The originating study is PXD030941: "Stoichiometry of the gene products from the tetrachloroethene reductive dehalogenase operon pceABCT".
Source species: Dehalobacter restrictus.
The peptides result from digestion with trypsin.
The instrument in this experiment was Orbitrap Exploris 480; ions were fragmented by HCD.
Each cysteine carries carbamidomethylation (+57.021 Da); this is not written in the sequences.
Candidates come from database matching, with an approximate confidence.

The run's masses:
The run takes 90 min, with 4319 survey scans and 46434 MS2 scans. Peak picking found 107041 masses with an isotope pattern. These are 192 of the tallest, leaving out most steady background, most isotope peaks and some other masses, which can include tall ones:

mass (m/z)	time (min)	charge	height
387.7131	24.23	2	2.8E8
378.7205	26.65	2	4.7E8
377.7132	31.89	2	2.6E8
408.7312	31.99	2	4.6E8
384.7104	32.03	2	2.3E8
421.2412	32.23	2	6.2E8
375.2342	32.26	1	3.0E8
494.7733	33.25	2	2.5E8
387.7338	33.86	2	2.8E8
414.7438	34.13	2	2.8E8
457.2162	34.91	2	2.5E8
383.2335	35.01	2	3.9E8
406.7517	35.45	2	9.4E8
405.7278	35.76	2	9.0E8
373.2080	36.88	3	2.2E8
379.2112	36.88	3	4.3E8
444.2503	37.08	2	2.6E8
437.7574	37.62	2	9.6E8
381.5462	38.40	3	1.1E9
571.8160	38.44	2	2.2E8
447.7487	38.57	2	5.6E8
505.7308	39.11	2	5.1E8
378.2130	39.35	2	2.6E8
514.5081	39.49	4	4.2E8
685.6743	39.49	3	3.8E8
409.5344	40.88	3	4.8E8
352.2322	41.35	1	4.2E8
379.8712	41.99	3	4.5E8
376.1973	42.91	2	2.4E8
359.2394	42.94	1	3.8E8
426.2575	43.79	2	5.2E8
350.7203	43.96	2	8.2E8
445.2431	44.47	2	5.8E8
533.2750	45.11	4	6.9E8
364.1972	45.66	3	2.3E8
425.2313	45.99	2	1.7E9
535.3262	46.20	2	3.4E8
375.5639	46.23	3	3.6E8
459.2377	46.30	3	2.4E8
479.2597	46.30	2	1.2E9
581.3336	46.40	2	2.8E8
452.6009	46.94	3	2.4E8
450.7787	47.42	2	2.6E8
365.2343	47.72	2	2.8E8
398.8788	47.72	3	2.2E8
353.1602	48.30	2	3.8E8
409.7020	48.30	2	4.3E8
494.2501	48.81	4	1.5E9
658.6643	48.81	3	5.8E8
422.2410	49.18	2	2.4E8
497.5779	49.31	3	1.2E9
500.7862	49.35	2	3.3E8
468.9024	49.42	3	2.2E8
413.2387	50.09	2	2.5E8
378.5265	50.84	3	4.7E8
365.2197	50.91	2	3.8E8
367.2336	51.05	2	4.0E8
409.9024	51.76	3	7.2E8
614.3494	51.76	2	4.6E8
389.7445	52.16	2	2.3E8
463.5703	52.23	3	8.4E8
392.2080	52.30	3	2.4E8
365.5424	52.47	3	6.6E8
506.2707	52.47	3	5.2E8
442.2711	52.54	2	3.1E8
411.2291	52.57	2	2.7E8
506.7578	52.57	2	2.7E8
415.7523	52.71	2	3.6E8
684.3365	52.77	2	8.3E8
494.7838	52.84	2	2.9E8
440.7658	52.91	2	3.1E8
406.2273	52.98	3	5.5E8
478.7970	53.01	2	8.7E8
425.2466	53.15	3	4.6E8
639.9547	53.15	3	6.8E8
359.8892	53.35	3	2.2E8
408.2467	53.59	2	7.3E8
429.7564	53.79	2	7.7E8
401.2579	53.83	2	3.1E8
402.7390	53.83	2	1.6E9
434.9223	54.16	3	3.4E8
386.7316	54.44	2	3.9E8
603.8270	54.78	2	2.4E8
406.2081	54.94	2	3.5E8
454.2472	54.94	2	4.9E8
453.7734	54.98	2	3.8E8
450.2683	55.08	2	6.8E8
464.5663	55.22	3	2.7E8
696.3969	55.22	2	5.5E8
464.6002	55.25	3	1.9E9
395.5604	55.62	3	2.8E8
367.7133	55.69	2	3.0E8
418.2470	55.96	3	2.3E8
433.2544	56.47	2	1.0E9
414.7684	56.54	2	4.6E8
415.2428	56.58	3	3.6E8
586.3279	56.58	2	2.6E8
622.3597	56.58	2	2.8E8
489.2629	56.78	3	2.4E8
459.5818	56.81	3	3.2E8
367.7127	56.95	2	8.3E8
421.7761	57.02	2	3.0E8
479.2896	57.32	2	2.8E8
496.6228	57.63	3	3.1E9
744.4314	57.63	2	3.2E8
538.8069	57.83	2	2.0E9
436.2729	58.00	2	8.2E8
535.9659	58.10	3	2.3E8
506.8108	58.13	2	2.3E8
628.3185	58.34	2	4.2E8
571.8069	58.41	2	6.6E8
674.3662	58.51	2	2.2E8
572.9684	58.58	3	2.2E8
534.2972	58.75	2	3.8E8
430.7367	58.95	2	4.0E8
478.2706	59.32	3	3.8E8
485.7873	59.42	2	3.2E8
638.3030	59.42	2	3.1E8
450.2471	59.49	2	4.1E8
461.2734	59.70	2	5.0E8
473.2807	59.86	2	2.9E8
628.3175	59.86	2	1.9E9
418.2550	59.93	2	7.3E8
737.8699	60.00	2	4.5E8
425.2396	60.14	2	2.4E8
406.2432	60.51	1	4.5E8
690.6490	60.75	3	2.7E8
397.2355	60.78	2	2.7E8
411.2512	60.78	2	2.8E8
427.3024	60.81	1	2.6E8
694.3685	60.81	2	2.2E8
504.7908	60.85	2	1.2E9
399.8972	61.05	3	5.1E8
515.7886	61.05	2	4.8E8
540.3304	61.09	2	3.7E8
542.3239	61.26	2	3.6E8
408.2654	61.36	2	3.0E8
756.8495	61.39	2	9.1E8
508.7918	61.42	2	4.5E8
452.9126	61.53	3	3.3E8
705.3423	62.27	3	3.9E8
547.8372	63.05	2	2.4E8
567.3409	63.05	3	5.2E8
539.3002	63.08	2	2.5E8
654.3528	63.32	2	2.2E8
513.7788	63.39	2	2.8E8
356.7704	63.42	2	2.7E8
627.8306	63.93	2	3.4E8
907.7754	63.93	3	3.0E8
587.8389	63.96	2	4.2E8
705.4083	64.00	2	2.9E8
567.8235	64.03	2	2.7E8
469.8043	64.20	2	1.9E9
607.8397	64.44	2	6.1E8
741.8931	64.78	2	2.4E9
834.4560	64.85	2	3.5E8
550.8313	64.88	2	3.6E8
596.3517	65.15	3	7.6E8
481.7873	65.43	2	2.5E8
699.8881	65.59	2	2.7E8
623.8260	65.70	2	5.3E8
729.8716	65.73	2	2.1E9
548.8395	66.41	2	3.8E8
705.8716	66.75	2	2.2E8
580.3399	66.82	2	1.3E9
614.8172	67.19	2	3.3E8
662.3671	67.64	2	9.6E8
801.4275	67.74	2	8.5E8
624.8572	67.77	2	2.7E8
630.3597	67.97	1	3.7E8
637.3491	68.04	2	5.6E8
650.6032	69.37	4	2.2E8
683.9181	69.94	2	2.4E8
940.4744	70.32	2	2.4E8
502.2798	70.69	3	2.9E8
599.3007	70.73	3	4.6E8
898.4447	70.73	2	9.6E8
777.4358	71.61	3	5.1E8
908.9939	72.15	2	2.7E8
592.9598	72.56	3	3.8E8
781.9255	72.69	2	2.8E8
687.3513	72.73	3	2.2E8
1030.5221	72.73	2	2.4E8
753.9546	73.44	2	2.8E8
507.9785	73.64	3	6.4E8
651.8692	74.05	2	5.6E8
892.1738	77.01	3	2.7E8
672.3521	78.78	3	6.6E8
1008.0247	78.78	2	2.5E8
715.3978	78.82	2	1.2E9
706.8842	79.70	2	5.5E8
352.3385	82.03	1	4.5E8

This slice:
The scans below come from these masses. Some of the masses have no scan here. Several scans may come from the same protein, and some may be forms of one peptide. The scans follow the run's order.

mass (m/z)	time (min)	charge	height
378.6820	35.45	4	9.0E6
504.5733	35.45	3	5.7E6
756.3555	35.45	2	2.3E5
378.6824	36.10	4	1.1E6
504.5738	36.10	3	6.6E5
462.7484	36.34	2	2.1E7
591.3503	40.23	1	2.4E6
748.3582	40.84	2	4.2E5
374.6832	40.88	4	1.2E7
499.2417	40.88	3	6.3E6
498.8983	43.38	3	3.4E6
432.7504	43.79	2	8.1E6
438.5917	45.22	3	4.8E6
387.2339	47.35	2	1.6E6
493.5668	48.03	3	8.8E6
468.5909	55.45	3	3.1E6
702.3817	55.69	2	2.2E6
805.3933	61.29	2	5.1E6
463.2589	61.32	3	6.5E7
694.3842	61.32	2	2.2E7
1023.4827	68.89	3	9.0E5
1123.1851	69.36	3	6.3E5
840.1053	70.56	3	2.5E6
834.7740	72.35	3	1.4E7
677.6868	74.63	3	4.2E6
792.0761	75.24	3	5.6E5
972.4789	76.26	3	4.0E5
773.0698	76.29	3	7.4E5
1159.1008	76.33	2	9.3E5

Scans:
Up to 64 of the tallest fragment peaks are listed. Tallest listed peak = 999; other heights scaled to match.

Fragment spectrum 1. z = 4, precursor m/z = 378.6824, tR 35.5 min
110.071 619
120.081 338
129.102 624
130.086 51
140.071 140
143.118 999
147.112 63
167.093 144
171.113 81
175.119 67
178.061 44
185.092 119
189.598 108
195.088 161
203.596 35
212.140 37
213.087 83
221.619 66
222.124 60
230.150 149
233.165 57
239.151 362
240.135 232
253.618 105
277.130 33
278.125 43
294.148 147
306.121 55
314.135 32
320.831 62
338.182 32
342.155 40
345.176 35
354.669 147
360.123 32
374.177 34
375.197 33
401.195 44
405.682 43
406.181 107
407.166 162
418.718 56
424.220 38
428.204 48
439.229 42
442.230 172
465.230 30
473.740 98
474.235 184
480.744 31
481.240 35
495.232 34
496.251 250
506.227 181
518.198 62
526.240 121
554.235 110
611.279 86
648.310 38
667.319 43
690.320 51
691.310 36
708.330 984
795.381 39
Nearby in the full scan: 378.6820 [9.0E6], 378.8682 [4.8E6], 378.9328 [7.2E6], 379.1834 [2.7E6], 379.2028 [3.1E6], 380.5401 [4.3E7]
Hits:
1. QTGHFLQGHPDM[+15.9949]K - 90%
From: Transketolase (GQ588_14215, A0A857DLW0)
What each peak is:
  147.112 y1
  294.148 y2
  506.227 y4
  253.618 y4++
  428.204 y11+++
  129.102 y1-H2O
  130.086 y1-NH3
  230.150 y2-CH4SO
  345.176 y3-CH4SO
  442.230 y4-CH4SO
  221.619 y4-CH4SO++
  405.682 y7-H2O++
  213.087 b2-NH3
  406.181 b4-H2O
  407.166 b4-NH3
  203.596 b4-H2O++
  554.235 b5-NH3
  277.130 b5-H2O++
  667.319 b6-NH3
  795.381 b7-NH3
  495.232 b9-NH3++
  374.177 prec-H2O++++
  342.155 internal-GHF
  360.123 internal-PDM[+15.9949]
  110.071 H immonium
  120.081 F immonium

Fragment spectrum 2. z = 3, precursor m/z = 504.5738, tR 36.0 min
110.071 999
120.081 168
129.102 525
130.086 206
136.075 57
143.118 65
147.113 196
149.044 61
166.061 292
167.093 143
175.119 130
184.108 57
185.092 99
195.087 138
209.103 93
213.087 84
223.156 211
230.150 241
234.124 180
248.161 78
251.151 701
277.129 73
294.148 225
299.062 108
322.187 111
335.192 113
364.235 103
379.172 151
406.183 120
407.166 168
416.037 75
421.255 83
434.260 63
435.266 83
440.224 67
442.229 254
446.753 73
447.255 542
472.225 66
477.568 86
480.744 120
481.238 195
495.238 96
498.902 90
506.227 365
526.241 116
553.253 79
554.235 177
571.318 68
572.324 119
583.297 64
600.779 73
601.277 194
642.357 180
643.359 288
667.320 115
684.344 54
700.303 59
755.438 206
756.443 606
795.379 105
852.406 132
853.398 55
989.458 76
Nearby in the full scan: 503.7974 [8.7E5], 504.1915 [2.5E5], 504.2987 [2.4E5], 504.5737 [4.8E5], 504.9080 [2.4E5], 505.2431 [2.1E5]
Same neutral mass as scan 1, at another charge. Shared peaks include that scan's y1, y2 and y4.
Hits:
1. QTGHFLQGHPDM[+15.9949]K - 90%
From: Transketolase (GQ588_14215, A0A857DLW0)
What each peak is:
  147.113 y1
  294.148 y2
  506.227 y4
  700.303 y6
  684.344 b6
  129.102 y1-H2O
  130.086 y1-NH3
  230.150 y2-CH4SO
  442.229 y4-CH4SO
  213.087 b2-NH3
  406.183 b4-H2O
  407.166 b4-NH3
  553.253 b5-H2O
  554.235 b5-NH3
  277.129 b5-H2O++
  667.320 b6-NH3
  795.379 b7-NH3
  852.406 b8-NH3
  989.458 b9-NH3
  495.238 b9-NH3++
  600.779 b11-H2O++
  601.277 b11-NH3++
  498.902 prec-NH3+++
  110.071 H immonium
  120.081 F immonium
Likely also present: LHIAHVSTK [z=2] - y2 248.161, b2 251.151, y3 335.192, b3 364.235, y4 434.260, y5 571.318, y6 642.357, y7 755.438

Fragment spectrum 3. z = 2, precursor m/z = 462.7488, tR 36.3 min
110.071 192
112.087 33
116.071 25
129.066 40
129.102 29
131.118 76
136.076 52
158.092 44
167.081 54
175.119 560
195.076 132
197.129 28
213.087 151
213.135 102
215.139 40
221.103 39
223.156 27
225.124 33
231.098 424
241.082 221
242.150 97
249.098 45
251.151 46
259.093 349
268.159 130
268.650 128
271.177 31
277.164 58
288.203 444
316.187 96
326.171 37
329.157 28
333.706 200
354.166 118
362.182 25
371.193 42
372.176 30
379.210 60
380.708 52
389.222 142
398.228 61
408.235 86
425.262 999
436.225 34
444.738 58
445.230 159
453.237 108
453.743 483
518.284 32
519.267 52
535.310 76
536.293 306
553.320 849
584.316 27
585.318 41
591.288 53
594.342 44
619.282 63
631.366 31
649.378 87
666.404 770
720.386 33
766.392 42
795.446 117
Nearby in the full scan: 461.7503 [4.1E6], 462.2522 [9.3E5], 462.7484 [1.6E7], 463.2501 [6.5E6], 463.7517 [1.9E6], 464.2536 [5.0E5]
Hits:
1. EELQHLR - 99%
From: Transketolase (GQ588_14215, A0A857DLW0)
What each peak is:
  175.119 y1
  288.203 y2
  425.262 y3
  553.320 y4
  277.164 y4++
  666.404 y5
  333.706 y5++
  795.446 y6
  398.228 y6++
  259.093 b2
  372.176 b3
  158.092 y1-NH3
  271.177 y2-NH3
  408.235 y3-NH3
  535.310 y4-H2O
  536.293 y4-NH3
  268.650 y4-NH3++
  649.378 y5-NH3
  389.222 y6-H2O++
  241.082 b2-H2O
  354.166 b3-H2O
  619.282 b5-H2O
  231.098 a2
  453.743 prec-H2O++
  223.156 internal-HL-CO
  242.150 internal-LQ
  251.151 internal-HL
  371.193 internal-ELQ
  379.210 internal-LQH
  110.071 H immonium
  112.087 R-NH3 immonium

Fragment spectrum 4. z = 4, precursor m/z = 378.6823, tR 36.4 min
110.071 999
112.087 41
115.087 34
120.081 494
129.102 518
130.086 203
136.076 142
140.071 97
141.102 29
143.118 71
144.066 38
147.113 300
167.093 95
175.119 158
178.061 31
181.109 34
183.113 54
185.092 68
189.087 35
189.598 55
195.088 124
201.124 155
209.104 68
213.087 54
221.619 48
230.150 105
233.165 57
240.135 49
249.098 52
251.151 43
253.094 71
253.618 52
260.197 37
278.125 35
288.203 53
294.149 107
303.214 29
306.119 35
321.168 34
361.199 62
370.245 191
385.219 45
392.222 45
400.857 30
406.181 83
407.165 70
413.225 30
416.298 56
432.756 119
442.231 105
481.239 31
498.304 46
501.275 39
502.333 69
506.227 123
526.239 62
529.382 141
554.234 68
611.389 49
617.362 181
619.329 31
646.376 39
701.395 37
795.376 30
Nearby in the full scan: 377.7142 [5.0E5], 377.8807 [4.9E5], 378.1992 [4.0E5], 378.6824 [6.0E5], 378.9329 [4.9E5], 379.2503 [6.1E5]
Same precursor as scan 1. Recurring here: that scan's y1, y2, y4 and y4++.
Hits:
1. QTGHFLQGHPDM[+15.9949]K - 90%
From: Transketolase (GQ588_14215, A0A857DLW0)
What each peak is:
  147.113 y1
  294.149 y2
  506.227 y4
  253.618 y4++
  129.102 y1-H2O
  130.086 y1-NH3
  230.150 y2-CH4SO
  442.231 y4-CH4SO
  221.619 y4-CH4SO++
  213.087 b2-NH3
  406.181 b4-H2O
  407.165 b4-NH3
  554.234 b5-NH3
  795.376 b7-NH3
  110.071 H immonium
  120.081 F immonium

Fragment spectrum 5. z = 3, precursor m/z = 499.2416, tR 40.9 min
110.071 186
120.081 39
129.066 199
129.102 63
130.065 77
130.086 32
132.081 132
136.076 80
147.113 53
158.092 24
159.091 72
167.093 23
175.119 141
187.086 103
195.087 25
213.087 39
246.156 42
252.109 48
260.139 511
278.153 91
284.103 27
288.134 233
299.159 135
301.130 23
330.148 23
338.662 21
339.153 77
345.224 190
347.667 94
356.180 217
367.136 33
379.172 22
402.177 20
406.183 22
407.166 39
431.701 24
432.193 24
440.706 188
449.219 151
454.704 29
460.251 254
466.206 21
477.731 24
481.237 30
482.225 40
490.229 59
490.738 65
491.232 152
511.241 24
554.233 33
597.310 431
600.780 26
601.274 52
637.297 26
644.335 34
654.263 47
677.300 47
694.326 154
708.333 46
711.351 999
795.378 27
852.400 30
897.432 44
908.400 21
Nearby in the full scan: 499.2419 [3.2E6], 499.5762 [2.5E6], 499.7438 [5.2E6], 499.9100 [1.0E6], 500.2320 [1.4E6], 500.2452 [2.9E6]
Compared with scan 2, this peptide measures about 16.00 Da lighter. Recurring here: scan 2's y1. Shifted by that mass: scan 2's y2 to 278.153, y4 to 490.229.
Hits:
1. QTGHFLQGHPDMK - 90%
From: Transketolase (GQ588_14215, A0A857DLW0)
What each peak is:
  147.113 y1
  278.153 y2
  490.229 y4
  129.102 y1-H2O
  130.086 y1-NH3
  213.087 b2-NH3
  406.183 b4-H2O
  407.166 b4-NH3
  554.233 b5-NH3
  795.378 b7-NH3
  852.400 b8-NH3
  600.780 b11-H2O++
  601.274 b11-NH3++
  110.071 H immonium
  120.081 F immonium

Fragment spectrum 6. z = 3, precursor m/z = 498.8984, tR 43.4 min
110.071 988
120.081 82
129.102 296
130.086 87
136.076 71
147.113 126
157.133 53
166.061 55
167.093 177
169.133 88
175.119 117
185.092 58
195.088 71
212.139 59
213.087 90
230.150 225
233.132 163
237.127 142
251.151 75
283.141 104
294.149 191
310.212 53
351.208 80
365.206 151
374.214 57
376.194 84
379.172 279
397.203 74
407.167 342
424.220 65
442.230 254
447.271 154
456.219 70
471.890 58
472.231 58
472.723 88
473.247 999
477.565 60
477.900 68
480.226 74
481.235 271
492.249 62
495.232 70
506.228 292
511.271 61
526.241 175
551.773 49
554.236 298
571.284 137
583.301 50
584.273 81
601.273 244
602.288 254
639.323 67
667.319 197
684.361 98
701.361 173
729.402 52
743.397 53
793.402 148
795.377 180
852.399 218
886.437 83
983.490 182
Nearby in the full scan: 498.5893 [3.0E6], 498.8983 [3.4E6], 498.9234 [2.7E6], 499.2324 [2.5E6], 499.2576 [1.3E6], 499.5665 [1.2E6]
Relative to scan 2, this peptide measures about 17.03 Da lighter. The peaks in common include that scan's y1, y2 and y4. Shifted by that mass: that scan's b6 to 667.319.
Hits:
1. [-17.0265]-QTGHFLQGHPDM[+15.9949]K - 99%
From: Transketolase (GQ588_14215, A0A857DLW0)
What each peak is:
  147.113 y1
  294.149 y2
  506.228 y4
  213.087 b2
  407.167 b4
  554.236 b5
  667.319 b6
  795.377 b7
  852.399 b8
  495.232 b9++
  601.273 b11++
  129.102 y1-H2O
  130.086 y1-NH3
  230.150 y2-CH4SO
  442.230 y4-CH4SO
  185.092 a2
  379.172 a4
  526.241 a5
  639.323 a6
  477.565 prec-CH4SO+++
  110.071 H immonium
  120.081 F immonium
  477.900 prec-CH4SO+++ isotope
Likely also present: M[+15.9949]IIHPGQVEPSNR [z=3] - y1 175.119, y3 376.194, y4 473.247, b4 511.271, y5 602.288, y6 701.361, b7 793.402, y8 886.437, y9 983.490

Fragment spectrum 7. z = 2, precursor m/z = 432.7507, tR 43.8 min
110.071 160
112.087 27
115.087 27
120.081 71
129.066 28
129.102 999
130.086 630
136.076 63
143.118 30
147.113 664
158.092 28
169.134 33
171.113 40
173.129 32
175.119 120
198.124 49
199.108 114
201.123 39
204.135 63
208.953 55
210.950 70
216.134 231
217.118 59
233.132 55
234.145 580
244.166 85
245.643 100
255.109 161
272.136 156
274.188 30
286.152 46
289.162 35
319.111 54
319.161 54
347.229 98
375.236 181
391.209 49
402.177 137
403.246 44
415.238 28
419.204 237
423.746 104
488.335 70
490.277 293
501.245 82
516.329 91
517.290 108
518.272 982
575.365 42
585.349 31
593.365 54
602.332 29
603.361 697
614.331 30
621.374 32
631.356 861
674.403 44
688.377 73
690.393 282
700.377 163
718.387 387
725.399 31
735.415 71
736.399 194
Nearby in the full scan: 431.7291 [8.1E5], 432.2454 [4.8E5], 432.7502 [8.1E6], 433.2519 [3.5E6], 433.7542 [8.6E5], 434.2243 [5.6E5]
Hits:
1. DRFVLSK - 99%
From: Transketolase (GQ588_14215, A0A857DLW0)
What each peak is:
  147.113 y1
  234.145 y2
  347.229 y3
  593.365 y5
  375.236 y6++
  272.136 b2
  419.204 b3
  518.272 b4
  631.356 b5
  718.387 b6
  129.102 y1-H2O
  130.086 y1-NH3
  216.134 y2-H2O
  217.118 y2-NH3
  255.109 b2-NH3
  402.177 b3-NH3
  501.245 b4-NH3
  614.331 b5-NH3
  700.377 b6-H2O
  391.209 a3
  490.277 a4
  603.361 a5
  690.393 a6
  423.746 prec-H2O++
  173.129 internal-LS-CO
  201.123 internal-LS
  403.246 internal-RFV
  516.329 internal-RFVL
  112.087 R-NH3 immonium
  120.081 F immonium

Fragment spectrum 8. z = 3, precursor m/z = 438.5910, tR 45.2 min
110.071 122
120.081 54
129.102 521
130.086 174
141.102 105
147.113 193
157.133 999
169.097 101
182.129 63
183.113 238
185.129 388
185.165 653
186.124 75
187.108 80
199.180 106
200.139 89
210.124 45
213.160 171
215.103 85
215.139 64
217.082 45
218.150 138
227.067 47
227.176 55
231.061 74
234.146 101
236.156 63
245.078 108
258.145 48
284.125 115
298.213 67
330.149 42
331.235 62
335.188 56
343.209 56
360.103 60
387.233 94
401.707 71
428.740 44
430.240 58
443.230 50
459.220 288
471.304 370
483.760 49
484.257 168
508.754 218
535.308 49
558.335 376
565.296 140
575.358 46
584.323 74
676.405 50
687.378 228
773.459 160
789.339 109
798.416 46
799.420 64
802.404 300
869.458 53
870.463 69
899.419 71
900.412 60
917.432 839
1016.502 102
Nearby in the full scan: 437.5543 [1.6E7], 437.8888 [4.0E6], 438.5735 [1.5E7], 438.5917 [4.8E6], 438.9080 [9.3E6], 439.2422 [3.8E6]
Hits:
1. QVQGKPTMIIAK - 99%
From: Transketolase (GQ588_14215, A0A857DLW0)
What each peak is:
  147.113 y1
  218.150 y2
  331.235 y3
  575.358 y5
  676.405 y6
  773.459 y7
  387.233 y7++
  129.102 y1-H2O
  130.086 y1-NH3
  558.335 y5-NH3
  535.308 y10-NH3++
  210.124 b2-H2O
  483.760 b9-NH3++
  200.139 a2
Likely also present: ALLVDDESPARK [z=3] - b2 185.129, b3 298.213, y4 471.304, y6 687.378, y7 802.404, y8 917.432, y9 1016.502

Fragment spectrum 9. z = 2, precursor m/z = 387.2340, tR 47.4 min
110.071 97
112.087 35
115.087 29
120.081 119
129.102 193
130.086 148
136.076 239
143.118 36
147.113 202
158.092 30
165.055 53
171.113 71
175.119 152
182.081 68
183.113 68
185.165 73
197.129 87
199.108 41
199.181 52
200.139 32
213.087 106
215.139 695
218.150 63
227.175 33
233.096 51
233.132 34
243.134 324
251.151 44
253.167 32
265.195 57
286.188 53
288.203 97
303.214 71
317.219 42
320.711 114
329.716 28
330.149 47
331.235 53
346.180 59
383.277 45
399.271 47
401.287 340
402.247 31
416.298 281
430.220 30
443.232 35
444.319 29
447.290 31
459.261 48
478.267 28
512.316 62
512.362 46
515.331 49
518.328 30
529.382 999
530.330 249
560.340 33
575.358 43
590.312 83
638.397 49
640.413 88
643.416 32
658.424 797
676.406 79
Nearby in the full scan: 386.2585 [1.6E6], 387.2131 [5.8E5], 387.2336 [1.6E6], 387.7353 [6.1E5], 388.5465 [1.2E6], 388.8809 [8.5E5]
Compared with scan 8, this peptide measures about 540.30 Da lighter. The peaks in common include that scan's y1, y2, y3, y5 and y6.
Hits:
1. PTMIIAK - 90%
From: Transketolase (GQ588_14215, A0A857DLW0)
What each peak is:
  147.113 y1
  218.150 y2
  331.235 y3
  444.319 y4
  575.358 y5
  676.406 y6
  199.108 b2
  330.149 b3
  443.232 b4
  129.102 y1-H2O
  130.086 y1-NH3
  200.139 y2-H2O
  171.113 a2

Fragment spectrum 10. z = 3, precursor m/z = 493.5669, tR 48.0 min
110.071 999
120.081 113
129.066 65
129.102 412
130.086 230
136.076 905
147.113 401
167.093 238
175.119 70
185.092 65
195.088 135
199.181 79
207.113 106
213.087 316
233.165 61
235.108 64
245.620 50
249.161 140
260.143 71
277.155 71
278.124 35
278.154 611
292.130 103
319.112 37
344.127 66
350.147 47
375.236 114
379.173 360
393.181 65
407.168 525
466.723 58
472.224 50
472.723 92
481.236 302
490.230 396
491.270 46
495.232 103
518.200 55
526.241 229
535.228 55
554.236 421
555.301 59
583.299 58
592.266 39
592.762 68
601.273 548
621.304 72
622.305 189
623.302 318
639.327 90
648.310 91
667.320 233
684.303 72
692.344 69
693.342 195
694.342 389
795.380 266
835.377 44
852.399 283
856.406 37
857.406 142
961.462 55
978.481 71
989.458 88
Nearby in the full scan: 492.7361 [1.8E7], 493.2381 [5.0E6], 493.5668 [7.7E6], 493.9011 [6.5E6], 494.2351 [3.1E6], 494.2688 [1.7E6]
Compared with scan 6, this peptide measures about 15.99 Da lighter. Shared peaks include that scan's b4, b5, b6, b7, b8, b9++, b11++ and y1. Shifted by that mass: scan 6's y2 to 278.154, y4 to 490.230.
Hits:
1. [-17.0265]-QTGHFLQGHPDMK - 99%
From: Transketolase (GQ588_14215, A0A857DLW0)
What each peak is:
  147.113 y1
  278.154 y2
  393.181 y3
  490.230 y4
  245.620 y4++
  213.087 b2
  407.168 b4
  554.236 b5
  667.320 b6
  795.380 b7
  852.399 b8
  989.458 b9
  495.232 b9++
  601.273 b11++
  129.102 y1-H2O
  130.086 y1-NH3
  260.143 y2-H2O
  472.224 y4-H2O
  835.377 b8-NH3
  592.266 b11-H2O++
  592.762 b11-NH3++
  185.092 a2
  379.173 a4
  526.241 a5
  639.327 a6
  961.462 a9
  167.093 internal-GH-CO
  195.088 internal-GH
  344.127 internal-PDM
  350.147 internal-HPD
  110.071 H immonium
  120.081 F immonium
Likely also present: GAYAMDISR [z=2] - b2 129.066, y1 175.119, b3 292.130, y3 375.236, y5 621.304, y6 692.344

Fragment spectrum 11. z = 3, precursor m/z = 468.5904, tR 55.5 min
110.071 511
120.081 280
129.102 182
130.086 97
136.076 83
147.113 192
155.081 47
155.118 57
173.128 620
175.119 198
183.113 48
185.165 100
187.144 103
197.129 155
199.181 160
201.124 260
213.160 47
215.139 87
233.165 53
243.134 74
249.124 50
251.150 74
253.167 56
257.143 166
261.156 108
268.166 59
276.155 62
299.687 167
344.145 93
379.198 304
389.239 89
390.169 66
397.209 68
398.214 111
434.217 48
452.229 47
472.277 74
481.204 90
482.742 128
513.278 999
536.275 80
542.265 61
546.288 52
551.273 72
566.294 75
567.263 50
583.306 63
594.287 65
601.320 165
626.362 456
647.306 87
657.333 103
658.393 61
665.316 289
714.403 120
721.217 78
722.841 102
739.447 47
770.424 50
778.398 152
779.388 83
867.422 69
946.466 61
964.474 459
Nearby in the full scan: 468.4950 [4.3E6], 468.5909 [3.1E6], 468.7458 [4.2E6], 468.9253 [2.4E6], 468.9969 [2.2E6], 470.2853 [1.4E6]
Hits:
1. IRQDIIEM[+15.9949]LEK - 99%
From: Transketolase (GQ588_14215, A0A857DLW0)
What each peak is:
  147.113 y1
  276.155 y2
  389.239 y3
  536.275 y4
  665.316 y5
  778.398 y6
  513.278 b4
  257.143 b4++
  626.362 b5
  739.447 b6
  129.102 y1-H2O
  130.086 y1-NH3
  472.277 y4-CH4SO
  601.320 y5-CH4SO
  647.306 y5-H2O
  714.403 y6-CH4SO
  253.167 b2-NH3
  390.169 internal-IEM[+15.9949]
Likely also present: LSLLDDIHPGFHQHGGK [z=4] - b2 201.124, y3 261.156, y4 398.214, b7 770.424, y8 867.422, y9 964.474

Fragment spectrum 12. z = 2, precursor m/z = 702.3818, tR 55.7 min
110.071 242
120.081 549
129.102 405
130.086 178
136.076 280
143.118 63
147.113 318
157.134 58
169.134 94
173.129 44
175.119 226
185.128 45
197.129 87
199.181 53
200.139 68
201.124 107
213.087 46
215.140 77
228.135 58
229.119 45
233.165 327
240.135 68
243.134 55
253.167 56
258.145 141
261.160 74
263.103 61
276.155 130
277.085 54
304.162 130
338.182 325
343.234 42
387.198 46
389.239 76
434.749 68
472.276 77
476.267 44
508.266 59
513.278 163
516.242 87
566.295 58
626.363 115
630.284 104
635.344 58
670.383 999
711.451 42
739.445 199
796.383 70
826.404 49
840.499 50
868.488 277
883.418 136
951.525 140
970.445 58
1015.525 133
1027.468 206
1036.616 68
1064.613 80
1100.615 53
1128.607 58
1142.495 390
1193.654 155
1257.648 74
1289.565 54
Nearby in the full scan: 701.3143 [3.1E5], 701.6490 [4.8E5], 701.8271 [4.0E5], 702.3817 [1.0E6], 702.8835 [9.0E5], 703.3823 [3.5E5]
The same neutral mass as scan 11, in a different charge state and at about the same time. Shared peaks include that scan's b4, b5, b6, y1, y2 and y3.
Hits:
1. IRQDIIEM[+15.9949]LEK - 99%
From: Transketolase (GQ588_14215, A0A857DLW0)
What each peak is:
  147.113 y1
  276.155 y2
  389.239 y3
  513.278 b4
  626.363 b5
  739.445 b6
  868.488 b7
  434.749 b7++
  1015.525 b8
  508.266 b8++
  1128.607 b9
  1257.648 b10
  129.102 y1-H2O
  130.086 y1-NH3
  258.145 y2-H2O
  472.276 y4-CH4SO
  253.167 b2-NH3
  951.525 b8-CH4SO
  1064.613 b9-CH4SO
  1193.654 b10-CH4SO
  711.451 a6
  840.499 a7
  1100.615 a9
  670.383 prec-CH4SO++

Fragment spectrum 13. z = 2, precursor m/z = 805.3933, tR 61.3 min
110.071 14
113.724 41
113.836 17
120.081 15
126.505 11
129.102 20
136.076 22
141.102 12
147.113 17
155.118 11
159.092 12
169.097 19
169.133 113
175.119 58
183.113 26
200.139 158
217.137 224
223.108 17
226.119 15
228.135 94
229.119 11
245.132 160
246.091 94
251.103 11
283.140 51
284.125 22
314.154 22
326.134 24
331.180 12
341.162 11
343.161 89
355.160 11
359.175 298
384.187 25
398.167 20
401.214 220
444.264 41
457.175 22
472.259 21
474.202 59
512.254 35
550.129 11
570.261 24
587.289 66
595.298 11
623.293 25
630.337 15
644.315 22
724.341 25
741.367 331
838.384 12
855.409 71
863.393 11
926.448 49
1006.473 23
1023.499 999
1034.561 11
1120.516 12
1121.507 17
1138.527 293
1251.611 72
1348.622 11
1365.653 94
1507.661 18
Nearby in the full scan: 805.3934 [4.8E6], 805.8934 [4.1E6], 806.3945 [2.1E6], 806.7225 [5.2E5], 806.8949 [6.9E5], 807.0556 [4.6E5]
Hits:
1. IMNIDPANPGWPER - 99%
From: Transketolase (GQ588_14215, A0A857DLW0)
What each peak is:
  175.119 y1
  401.214 y3
  644.315 y5
  741.367 y6
  855.409 y7
  926.448 y8
  512.254 y9++
  1138.527 y10
  1251.611 y11
  1365.653 y12
  245.132 b2
  359.175 b3
  472.259 b4
  587.289 b5
  1023.499 b10
  384.187 y3-NH3
  724.341 y6-NH3
  838.384 y7-NH3
  1120.516 y10-H2O
  1121.507 y10-NH3
  1348.622 y12-NH3
  341.162 b3-H2O
  570.261 b5-NH3
  1006.473 b10-NH3
  217.137 a2
  331.180 a3
  444.264 a4
  141.102 internal-PA-CO
  169.097 internal-PA
  200.139 internal-NI-CO
  228.135 internal-NI
  229.119 internal-ID
  246.091 internal-MN
  283.140 internal-PAN
  284.125 internal-DPA
  343.161 internal-NID
  398.167 internal-DPAN
  474.202 internal-MNID
  623.293 internal-PANPGW
  159.092 W immonium

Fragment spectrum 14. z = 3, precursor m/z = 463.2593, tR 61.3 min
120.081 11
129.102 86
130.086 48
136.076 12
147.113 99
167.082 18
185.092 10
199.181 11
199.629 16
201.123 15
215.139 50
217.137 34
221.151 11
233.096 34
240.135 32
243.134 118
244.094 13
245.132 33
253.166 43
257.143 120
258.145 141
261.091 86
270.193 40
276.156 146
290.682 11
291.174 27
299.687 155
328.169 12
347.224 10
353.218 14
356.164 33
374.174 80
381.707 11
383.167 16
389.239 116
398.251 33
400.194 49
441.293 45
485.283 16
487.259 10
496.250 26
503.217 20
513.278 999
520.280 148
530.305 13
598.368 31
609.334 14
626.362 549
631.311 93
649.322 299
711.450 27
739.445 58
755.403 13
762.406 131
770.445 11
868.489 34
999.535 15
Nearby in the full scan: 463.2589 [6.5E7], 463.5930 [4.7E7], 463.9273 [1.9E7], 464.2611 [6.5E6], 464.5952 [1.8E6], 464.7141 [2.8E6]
Relative to scan 12, this peptide measures about 15.99 Da lighter. The peaks in common include that scan's b4, b5, b6, b7, y1, y2 and y3. Shifted by that mass: that scan's b8 to 999.535.
Hits:
1. IRQDIIEMLEK - 99%
From: Transketolase (GQ588_14215, A0A857DLW0)
What each peak is:
  147.113 y1
  276.156 y2
  389.239 y3
  520.280 y4
  649.322 y5
  762.406 y6
  381.707 y6++
  270.193 b2
  398.251 b3
  199.629 b3++
  513.278 b4
  257.143 b4++
  626.362 b5
  739.445 b6
  868.489 b7
  999.535 b8
  129.102 y1-H2O
  130.086 y1-NH3
  258.145 y2-H2O
  631.311 y5-H2O
  253.166 b2-NH3
  496.250 b4-NH3
  609.334 b5-NH3
  485.283 a4
  598.368 a5
  711.450 a6
  215.139 internal-IE-CO
  217.137 internal-ML-CO
  233.096 internal-EM-CO
  243.134 internal-IE
  244.094 internal-QD
  245.132 internal-ML
  261.091 internal-EM
  356.164 internal-IEM-H2O
  374.174 internal-IEM
  400.194 internal-RQD
  487.259 internal-IIEM
  503.217 internal-EMLE

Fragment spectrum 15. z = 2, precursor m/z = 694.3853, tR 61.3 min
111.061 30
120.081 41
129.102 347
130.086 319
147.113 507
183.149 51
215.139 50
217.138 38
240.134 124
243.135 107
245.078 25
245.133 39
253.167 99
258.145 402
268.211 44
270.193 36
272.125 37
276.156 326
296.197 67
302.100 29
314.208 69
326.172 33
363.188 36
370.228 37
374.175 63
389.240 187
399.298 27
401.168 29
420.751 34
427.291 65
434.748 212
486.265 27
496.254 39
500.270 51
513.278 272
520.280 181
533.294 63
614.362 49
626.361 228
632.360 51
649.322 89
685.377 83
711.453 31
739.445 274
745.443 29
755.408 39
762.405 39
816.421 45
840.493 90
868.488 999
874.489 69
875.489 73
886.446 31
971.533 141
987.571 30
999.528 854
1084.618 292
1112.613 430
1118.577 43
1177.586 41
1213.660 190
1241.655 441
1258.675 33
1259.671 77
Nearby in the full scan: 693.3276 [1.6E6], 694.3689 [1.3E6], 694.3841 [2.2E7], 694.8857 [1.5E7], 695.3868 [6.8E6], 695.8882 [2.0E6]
The same neutral mass as scan 14, in a different charge state and at about the same time. Shared peaks include that scan's b7, b8, y1, y2, y3, y4, y5 and y6.
Hits:
1. IRQDIIEMLEK - 99%
From: Transketolase (GQ588_14215, A0A857DLW0)
What each peak is:
  147.113 y1
  276.156 y2
  389.240 y3
  520.280 y4
  649.322 y5
  762.405 y6
  875.489 y7
  1118.577 y9
  270.193 b2
  513.278 b4
  626.361 b5
  739.445 b6
  370.228 b6++
  868.488 b7
  434.748 b7++
  999.528 b8
  500.270 b8++
  1112.613 b9
  1241.655 b10
  129.102 y1-H2O
  130.086 y1-NH3
  258.145 y2-H2O
  253.167 b2-NH3
  496.254 b4-NH3
  711.453 a6
  840.493 a7
  971.533 a8
  1084.618 a9
  1213.660 a10
  685.377 prec-H2O++
  215.139 internal-IE-CO
  217.138 internal-ML-CO
  243.135 internal-IE
  245.133 internal-ML
  374.175 internal-IEM

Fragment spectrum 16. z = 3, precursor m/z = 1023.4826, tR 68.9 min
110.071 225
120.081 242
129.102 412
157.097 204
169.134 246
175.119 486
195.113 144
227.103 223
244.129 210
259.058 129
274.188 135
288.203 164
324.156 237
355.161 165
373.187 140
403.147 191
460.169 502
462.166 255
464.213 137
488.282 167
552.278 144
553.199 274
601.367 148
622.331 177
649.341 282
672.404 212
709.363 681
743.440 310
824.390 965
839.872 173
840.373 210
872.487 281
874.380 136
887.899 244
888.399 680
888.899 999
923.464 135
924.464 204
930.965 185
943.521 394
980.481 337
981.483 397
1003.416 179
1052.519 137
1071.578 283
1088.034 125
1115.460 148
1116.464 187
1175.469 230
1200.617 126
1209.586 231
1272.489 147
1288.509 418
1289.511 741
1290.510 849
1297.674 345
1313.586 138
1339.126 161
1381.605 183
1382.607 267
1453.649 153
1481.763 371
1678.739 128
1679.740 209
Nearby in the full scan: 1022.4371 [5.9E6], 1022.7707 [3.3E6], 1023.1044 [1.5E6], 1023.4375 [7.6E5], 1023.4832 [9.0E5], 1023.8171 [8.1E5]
Hits:
1. GVSFMENQAGWHGNAPSPEQAEAALAELR as its M+1 isotope - 98%
From: Transketolase (GQ588_14215, A0A857DLW0)
What each peak is:
  175.119 y1
  288.203 y2
  488.282 y4
  601.367 y5
  672.404 y6
  743.440 y7
  872.487 y8
  943.521 y9
  1071.578 y10
  1200.617 y11
  1297.674 y12
  649.341 y12++
  1481.763 y14
  930.965 y18++
  1052.519 y20++
  1088.034 y21++
  1339.126 y25++
  157.097 b2
  244.129 b3
  373.187 b4-H2O
  1381.605 b27-H2O++
  129.102 a2
  355.161 internal-PEQ
  110.071 H immonium
  120.081 F immonium

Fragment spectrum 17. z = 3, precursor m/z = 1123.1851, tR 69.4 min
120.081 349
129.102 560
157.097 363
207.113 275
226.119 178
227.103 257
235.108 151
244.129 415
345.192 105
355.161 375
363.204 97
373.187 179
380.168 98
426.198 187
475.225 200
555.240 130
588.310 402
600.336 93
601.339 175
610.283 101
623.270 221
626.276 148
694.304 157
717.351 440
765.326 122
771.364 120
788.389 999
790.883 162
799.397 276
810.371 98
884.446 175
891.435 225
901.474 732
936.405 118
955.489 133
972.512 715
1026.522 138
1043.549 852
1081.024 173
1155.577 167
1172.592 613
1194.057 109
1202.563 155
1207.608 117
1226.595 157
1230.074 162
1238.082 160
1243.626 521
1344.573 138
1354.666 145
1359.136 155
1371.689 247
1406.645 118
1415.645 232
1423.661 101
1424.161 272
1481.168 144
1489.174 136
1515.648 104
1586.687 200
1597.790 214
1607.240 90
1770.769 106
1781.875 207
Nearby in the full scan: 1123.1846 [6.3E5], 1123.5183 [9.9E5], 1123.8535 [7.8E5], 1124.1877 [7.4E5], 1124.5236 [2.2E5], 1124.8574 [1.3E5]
Hits:
1. GVSFMENQAGWHGNAPSPEQAEAALAELRGEN - 99%
From: Transketolase (GQ588_14215, A0A857DLW0)
What each peak is:
  475.225 y4
  588.310 y5
  717.351 y6
  788.389 y7
  901.474 y8
  972.512 y9
  1043.549 y10
  1172.592 y11
  1243.626 y12
  1371.689 y13
  1597.790 y15
  799.397 y15++
  1781.875 y17
  891.435 y17++
  1081.024 y21++
  1202.563 y23++
  1238.082 y24++
  1359.136 y26++
  1423.661 y27++
  1489.174 y28++
  157.097 b2
  244.129 b3
  765.326 b7
  1344.573 b12
  1515.648 b14
  1586.687 b15
  1770.769 b17
  771.364 y7-NH3
  884.446 y8-NH3
  955.489 y9-NH3
  1026.522 y10-NH3
  1155.577 y11-NH3
  1226.595 y12-NH3
  1354.666 y13-NH3
  790.883 y15-NH3++
  1194.057 y23-NH3++
  226.119 b3-H2O
  373.187 b4-H2O
  129.102 a2
  207.113 internal-SF-CO
  227.103 internal-PE
  235.108 internal-SF
  355.161 internal-PEQ
  380.168 internal-HGNA
  426.198 internal-PEQA
  555.240 internal-PEQAE
  610.283 internal-PSPEQA
  626.276 internal-PEQAEA
  120.081 F immonium
  1424.161 y27++ isotope

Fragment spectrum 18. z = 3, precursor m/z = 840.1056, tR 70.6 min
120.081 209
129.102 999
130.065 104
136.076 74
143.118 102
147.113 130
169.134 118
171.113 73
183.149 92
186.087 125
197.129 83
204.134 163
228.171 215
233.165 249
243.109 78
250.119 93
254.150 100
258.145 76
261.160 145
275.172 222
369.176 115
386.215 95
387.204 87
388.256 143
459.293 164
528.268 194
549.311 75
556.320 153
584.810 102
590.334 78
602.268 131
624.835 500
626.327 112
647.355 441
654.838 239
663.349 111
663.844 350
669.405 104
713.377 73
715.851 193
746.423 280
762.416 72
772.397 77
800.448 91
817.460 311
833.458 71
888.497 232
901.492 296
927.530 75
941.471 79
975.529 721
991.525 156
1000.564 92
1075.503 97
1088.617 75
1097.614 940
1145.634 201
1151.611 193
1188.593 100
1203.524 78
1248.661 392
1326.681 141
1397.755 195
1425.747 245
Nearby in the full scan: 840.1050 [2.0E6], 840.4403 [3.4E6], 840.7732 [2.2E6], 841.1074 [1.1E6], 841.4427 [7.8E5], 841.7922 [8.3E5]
Hits:
1. KVPGVDM[+15.9949]STGSLGQGISAAVGMALAGK - 99%
From: Transketolase (GQ588_14215, A0A857DLW0)
What each peak is:
  147.113 y1
  204.134 y2
  275.172 y3
  388.256 y4
  459.293 y5
  590.334 y6
  647.355 y7
  746.423 y8
  817.460 y9
  888.497 y10
  975.529 y11
  1088.617 y12
  1145.634 y13
  228.171 b2
  1075.503 b11
  1188.593 b12
  715.851 b15++
  772.397 b16++
  129.102 y1-H2O
  258.145 y3-NH3
  243.109 internal-GQG
  254.150 internal-VPG
  369.176 internal-PGVD
  387.204 internal-MALA

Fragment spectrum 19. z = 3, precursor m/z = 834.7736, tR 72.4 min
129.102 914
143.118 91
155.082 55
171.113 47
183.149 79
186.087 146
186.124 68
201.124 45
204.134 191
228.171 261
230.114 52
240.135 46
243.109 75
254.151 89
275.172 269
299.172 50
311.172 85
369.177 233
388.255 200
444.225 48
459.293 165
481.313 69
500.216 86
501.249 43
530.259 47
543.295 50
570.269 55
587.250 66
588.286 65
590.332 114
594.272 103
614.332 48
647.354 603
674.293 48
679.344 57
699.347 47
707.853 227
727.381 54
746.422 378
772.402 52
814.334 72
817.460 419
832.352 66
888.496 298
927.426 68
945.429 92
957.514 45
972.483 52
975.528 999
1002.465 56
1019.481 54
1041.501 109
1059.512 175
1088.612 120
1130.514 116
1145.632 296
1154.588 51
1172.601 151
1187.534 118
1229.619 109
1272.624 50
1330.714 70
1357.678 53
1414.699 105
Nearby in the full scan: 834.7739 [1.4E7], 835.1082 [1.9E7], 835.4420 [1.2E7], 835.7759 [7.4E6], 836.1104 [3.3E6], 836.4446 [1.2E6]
Against scan 18, this peptide measures about 16.00 Da lighter. Shared peaks include that scan's y6, y7, y8, y9, y10, y11, y12 and y13. Moved by the same mass, divided by the ion's charge: scan 18's b11 to 1059.512, b12 to 1172.601, b15++ to 707.853.
Hits:
1. KVPGVDMSTGSLGQGISAAVGMALAGK - 99%
From: Transketolase (GQ588_14215, A0A857DLW0)
What each peak is:
  204.134 y2
  275.172 y3
  388.255 y4
  459.293 y5
  590.332 y6
  647.354 y7
  746.422 y8
  817.460 y9
  888.496 y10
  975.528 y11
  1088.612 y12
  1145.632 y13
  1330.714 y15
  228.171 b2
  481.313 b5
  727.381 b7
  972.483 b10
  1059.512 b11
  530.259 b11++
  1172.601 b12
  1229.619 b13
  1357.678 b14
  679.344 b14++
  1414.699 b15
  707.853 b15++
  129.102 y1-H2O
  186.124 y2-H2O
  957.514 y11-H2O
  1041.501 b11-H2O
  1154.588 b12-H2O
  143.118 internal-LG-CO
  155.082 internal-PG
  171.113 internal-LG
  186.087 internal-GQ
  201.124 internal-SL
  230.114 internal-SAA
  243.109 internal-GQG
  254.151 internal-VPG
  299.172 internal-LGQ
  369.177 internal-PGVD
  500.216 internal-PGVDM
  587.250 internal-PGVDMS

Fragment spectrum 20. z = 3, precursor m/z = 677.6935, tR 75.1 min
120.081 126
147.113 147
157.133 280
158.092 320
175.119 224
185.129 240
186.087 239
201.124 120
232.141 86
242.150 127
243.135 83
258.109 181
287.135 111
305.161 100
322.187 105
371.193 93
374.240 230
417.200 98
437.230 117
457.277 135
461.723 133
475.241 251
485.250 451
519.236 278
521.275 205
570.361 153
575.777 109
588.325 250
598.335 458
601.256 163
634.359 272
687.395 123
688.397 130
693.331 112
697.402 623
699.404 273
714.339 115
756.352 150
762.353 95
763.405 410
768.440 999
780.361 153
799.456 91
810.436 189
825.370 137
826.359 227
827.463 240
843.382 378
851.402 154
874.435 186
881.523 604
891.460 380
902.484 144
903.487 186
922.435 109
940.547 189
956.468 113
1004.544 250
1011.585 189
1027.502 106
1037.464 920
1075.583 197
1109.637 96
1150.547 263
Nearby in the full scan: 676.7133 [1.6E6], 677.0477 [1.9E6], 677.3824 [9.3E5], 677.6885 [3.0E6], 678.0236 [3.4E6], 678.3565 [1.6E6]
Hits:
1. SGHPGGSLSAADILAVLYFR - 99%
From: Transketolase (GQ588_14215, A0A857DLW0)
What each peak is:
  175.119 y1
  322.187 y2
  485.250 y3
  598.335 y4
  697.402 y5
  768.440 y6
  881.523 y7
  1109.637 y9
  693.331 b8
  780.361 b9
  851.402 b10
  922.435 b11
  461.723 b11++
  1037.464 b12
  519.236 b12++
  1150.547 b13
  575.777 b13++
  158.092 y1-NH3
  305.161 y2-NH3
  762.353 b9-H2O
  417.200 b10-H2O++
  201.124 internal-SL
  258.109 internal-AAD
  371.193 internal-AADI
  120.081 F immonium
Likely also present: ALSNLGISGITVSQVLGWGR [z=3] - b2 185.129, y2 232.141, y4 475.241, y5 588.325, y6 687.395, y8 902.484

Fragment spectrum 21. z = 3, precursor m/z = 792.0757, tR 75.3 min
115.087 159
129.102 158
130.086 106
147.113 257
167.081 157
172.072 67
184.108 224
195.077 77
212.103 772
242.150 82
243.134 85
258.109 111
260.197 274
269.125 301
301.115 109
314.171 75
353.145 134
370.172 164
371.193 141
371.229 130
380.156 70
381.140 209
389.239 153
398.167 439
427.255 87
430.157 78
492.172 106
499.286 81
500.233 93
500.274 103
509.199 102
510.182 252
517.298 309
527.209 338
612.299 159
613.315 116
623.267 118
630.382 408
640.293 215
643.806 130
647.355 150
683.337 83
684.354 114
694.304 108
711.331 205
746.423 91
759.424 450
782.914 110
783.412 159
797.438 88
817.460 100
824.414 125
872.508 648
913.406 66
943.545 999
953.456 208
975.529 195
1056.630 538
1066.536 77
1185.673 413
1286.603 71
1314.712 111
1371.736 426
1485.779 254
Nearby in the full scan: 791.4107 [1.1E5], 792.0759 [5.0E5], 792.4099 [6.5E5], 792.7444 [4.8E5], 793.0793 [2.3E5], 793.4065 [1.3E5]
Against scan 19, this peptide measures about 128.09 Da lighter. Shared peaks include that scan's y7, y8, y9 and y11. Moved by the same mass: that scan's b15 to 1286.603 (b14 here).
Hits:
1. VPGVDMSTGSLGQGISAAVGMALAGK - 60%
From: Transketolase (GQ588_14215, A0A857DLW0), if the peptide is right
What each peak is:
  147.113 y1
  647.355 y7
  746.423 y8
  817.460 y9
  975.529 y11
  1286.603 b14
  129.102 y1-H2O
  130.086 y1-NH3
  371.229 y4-NH3
  913.406 b10-H2O

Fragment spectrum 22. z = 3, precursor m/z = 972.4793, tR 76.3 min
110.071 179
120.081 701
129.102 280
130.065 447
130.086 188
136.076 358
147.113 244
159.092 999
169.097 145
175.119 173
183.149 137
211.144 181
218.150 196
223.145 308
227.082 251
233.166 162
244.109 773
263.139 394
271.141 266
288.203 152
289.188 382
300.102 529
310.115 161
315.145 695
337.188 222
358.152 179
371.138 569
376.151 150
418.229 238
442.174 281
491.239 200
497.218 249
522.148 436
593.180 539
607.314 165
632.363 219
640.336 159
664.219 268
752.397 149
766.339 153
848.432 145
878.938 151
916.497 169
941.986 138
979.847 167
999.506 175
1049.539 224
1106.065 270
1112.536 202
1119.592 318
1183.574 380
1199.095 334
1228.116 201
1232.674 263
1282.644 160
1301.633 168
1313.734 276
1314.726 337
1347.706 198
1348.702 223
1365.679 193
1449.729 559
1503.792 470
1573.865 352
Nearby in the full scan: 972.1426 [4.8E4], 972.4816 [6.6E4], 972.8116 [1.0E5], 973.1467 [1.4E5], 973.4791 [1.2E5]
Hits:
1. WGAFGWNVLEVDGHDISALTDTLEAAK - 99%
From: Transketolase (GQ588_14215, A0A857DLW0)
What each peak is:
  147.113 y1
  218.150 y2
  289.188 y3
  418.229 y4
  632.363 y6
  848.432 y8
  1119.592 y11
  1232.674 y12
  1347.706 y13
  999.506 y19++
  1106.065 y21++
  1199.095 y22++
  244.109 b2
  315.145 b3
  129.102 y1-H2O
  130.086 y1-NH3
  310.115 internal-DGH
  358.152 internal-GWN
  110.071 H immonium
  120.081 F immonium
  159.092 W immonium
  1348.702 y13 isotope

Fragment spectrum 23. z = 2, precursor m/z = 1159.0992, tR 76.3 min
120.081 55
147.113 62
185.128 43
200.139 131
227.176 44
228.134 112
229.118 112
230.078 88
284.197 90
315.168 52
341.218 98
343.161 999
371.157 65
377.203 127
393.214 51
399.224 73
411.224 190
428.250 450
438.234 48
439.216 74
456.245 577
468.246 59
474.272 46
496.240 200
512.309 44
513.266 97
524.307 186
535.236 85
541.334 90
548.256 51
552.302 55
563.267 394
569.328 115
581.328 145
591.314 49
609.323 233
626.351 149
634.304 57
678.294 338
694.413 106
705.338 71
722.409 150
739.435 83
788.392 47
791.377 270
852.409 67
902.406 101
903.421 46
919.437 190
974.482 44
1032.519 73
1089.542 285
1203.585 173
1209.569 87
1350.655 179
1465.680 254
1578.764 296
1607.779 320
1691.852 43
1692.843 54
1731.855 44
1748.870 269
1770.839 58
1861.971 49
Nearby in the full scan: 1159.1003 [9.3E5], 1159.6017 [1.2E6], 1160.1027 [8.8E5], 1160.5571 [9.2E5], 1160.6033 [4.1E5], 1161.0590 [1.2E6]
Hits:
1. LDNLIGILDFNGLQIDGETEK - 99%
From: Transketolase (GQ588_14215, A0A857DLW0)
What each peak is:
  147.113 y1
  377.203 y3
  563.267 y5
  678.294 y6
  791.377 y7
  919.437 y8
  1032.519 y9
  1089.542 y10
  1203.585 y11
  1350.655 y12
  1465.680 y13
  1578.764 y14
  1691.852 y15
  1748.870 y16
  229.118 b2
  343.161 b3
  456.245 b4
  569.328 b5
  626.351 b6
  739.435 b7
  902.406 y8-NH3
  1731.855 y16-NH3
  438.234 b4-H2O
  439.216 b4-NH3
  552.302 b5-NH3
  609.323 b6-NH3
  722.409 b7-NH3
  315.168 a3
  428.250 a4
  541.334 a5
  200.139 internal-NL-CO
  227.176 internal-LI
  228.134 internal-NL
  230.078 internal-DN
  284.197 internal-LIG
  341.218 internal-NLI
  399.224 internal-GILD
  120.081 F immonium
  1692.843 y15 isotope

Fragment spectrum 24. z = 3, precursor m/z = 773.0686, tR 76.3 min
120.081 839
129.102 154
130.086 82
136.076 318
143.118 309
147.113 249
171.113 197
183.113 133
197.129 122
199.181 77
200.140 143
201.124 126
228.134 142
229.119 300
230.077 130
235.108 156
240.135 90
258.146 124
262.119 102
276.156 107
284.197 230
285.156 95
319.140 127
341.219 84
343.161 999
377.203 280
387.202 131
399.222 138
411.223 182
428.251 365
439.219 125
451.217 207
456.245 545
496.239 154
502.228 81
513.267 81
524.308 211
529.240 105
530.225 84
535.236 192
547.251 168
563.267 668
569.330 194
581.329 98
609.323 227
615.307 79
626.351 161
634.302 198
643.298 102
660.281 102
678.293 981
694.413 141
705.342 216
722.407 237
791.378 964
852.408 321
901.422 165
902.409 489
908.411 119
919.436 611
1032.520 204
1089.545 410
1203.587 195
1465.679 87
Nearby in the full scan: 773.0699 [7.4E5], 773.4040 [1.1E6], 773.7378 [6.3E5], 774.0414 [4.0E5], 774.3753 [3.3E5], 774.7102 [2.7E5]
The same neutral mass as scan 23, in a different charge state and at about the same time. The peaks in common include that scan's y5, y6, y7, y8, y9, y10, y11 and y13.
Hits:
1. LDNLIGILDFNGLQIDGETEK - 99%
From: Transketolase (GQ588_14215, A0A857DLW0)
What each peak is:
  147.113 y1
  276.156 y2
  377.203 y3
  563.267 y5
  678.293 y6
  791.378 y7
  919.436 y8
  1032.520 y9
  1089.545 y10
  1203.587 y11
  1465.679 y13
  229.119 b2
  343.161 b3
  456.245 b4
  569.330 b5
  626.351 b6
  129.102 y1-H2O
  130.086 y1-NH3
  258.146 y2-H2O
  660.281 y6-H2O
  901.422 y8-H2O
  902.409 y8-NH3
  451.217 y8-H2O++
  439.219 b4-NH3
  609.323 b6-NH3
  722.407 b7-NH3
  201.124 a2
  428.251 a4
  143.118 internal-IG-CO
  171.113 internal-IG
  200.140 internal-NL-CO
  228.134 internal-NL
  230.077 internal-DN
  262.119 internal-FN
  284.197 internal-LIG
  285.156 internal-NGL
  319.140 internal-FNG
  341.219 internal-NLI
  399.222 internal-GILD
  120.081 F immonium
Likely also present: LAFSMYPTSIDELFAVSDADK [z=3] - y5 535.236, y6 634.302, y7 705.342, y8 852.408

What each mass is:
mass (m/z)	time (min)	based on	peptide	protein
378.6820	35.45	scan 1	QTGHFLQGHPDM[+15.9949]K	Transketolase (A0A857DLW0)
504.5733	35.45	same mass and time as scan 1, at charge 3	QTGHFLQGHPDM[+15.9949]K	Transketolase (A0A857DLW0)
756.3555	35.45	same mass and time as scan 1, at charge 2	QTGHFLQGHPDM[+15.9949]K	Transketolase (A0A857DLW0)
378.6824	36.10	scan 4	QTGHFLQGHPDM[+15.9949]K	Transketolase (A0A857DLW0)
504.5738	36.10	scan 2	QTGHFLQGHPDM[+15.9949]K	Transketolase (A0A857DLW0)
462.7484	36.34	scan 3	EELQHLR	Transketolase (A0A857DLW0)
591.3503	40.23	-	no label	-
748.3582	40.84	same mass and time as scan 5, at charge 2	QTGHFLQGHPDMK	Transketolase (A0A857DLW0)
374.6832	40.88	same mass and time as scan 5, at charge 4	QTGHFLQGHPDMK	Transketolase (A0A857DLW0)
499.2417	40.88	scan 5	QTGHFLQGHPDMK	Transketolase (A0A857DLW0)
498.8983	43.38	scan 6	[-17.0265]-QTGHFLQGHPDM[+15.9949]K	Transketolase (A0A857DLW0)
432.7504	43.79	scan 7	DRFVLSK	Transketolase (A0A857DLW0)
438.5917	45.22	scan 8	QVQGKPTMIIAK	Transketolase (A0A857DLW0)
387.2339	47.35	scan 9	PTMIIAK	Transketolase (A0A857DLW0)
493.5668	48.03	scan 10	[-17.0265]-QTGHFLQGHPDMK	Transketolase (A0A857DLW0)
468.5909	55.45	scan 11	IRQDIIEM[+15.9949]LEK	Transketolase (A0A857DLW0)
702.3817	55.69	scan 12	IRQDIIEM[+15.9949]LEK	Transketolase (A0A857DLW0)
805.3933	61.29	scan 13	IMNIDPANPGWPER	Transketolase (A0A857DLW0)
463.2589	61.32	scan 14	IRQDIIEMLEK	Transketolase (A0A857DLW0)
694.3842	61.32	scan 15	IRQDIIEMLEK	Transketolase (A0A857DLW0)
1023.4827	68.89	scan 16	GVSFMENQAGWHGNAPSPEQAEAALAELR as its M+1 isotope	Transketolase (A0A857DLW0)
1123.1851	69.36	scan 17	GVSFMENQAGWHGNAPSPEQAEAALAELRGEN	Transketolase (A0A857DLW0)
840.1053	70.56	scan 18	KVPGVDM[+15.9949]STGSLGQGISAAVGMALAGK	Transketolase (A0A857DLW0)
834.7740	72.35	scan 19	KVPGVDMSTGSLGQGISAAVGMALAGK	Transketolase (A0A857DLW0)
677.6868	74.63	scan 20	SGHPGGSLSAADILAVLYFR	Transketolase (A0A857DLW0)
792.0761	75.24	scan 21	VPGVDMSTGSLGQGISAAVGMALAGK (uncertain)	Transketolase (A0A857DLW0), if the peptide is right
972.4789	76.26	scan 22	WGAFGWNVLEVDGHDISALTDTLEAAK	Transketolase (A0A857DLW0)
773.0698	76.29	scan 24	LDNLIGILDFNGLQIDGETEK	Transketolase (A0A857DLW0)
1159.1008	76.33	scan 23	LDNLIGILDFNGLQIDGETEK	Transketolase (A0A857DLW0)

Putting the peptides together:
- Scans 1, 2, 3, 4, 5, 6, 7, 8, 9, 10, 11, 12, 13, 14, 15, 16, 17, 18, 19, 20, 22, 23 and 24: 13 peptides of Transketolase (GQ588_14215, A0A857DLW0). These scans cover residues 11-21, 24-64, 84-130, 164-184, 195-233 and 239-270 of its 270 residues. Scan 21 may belong here too.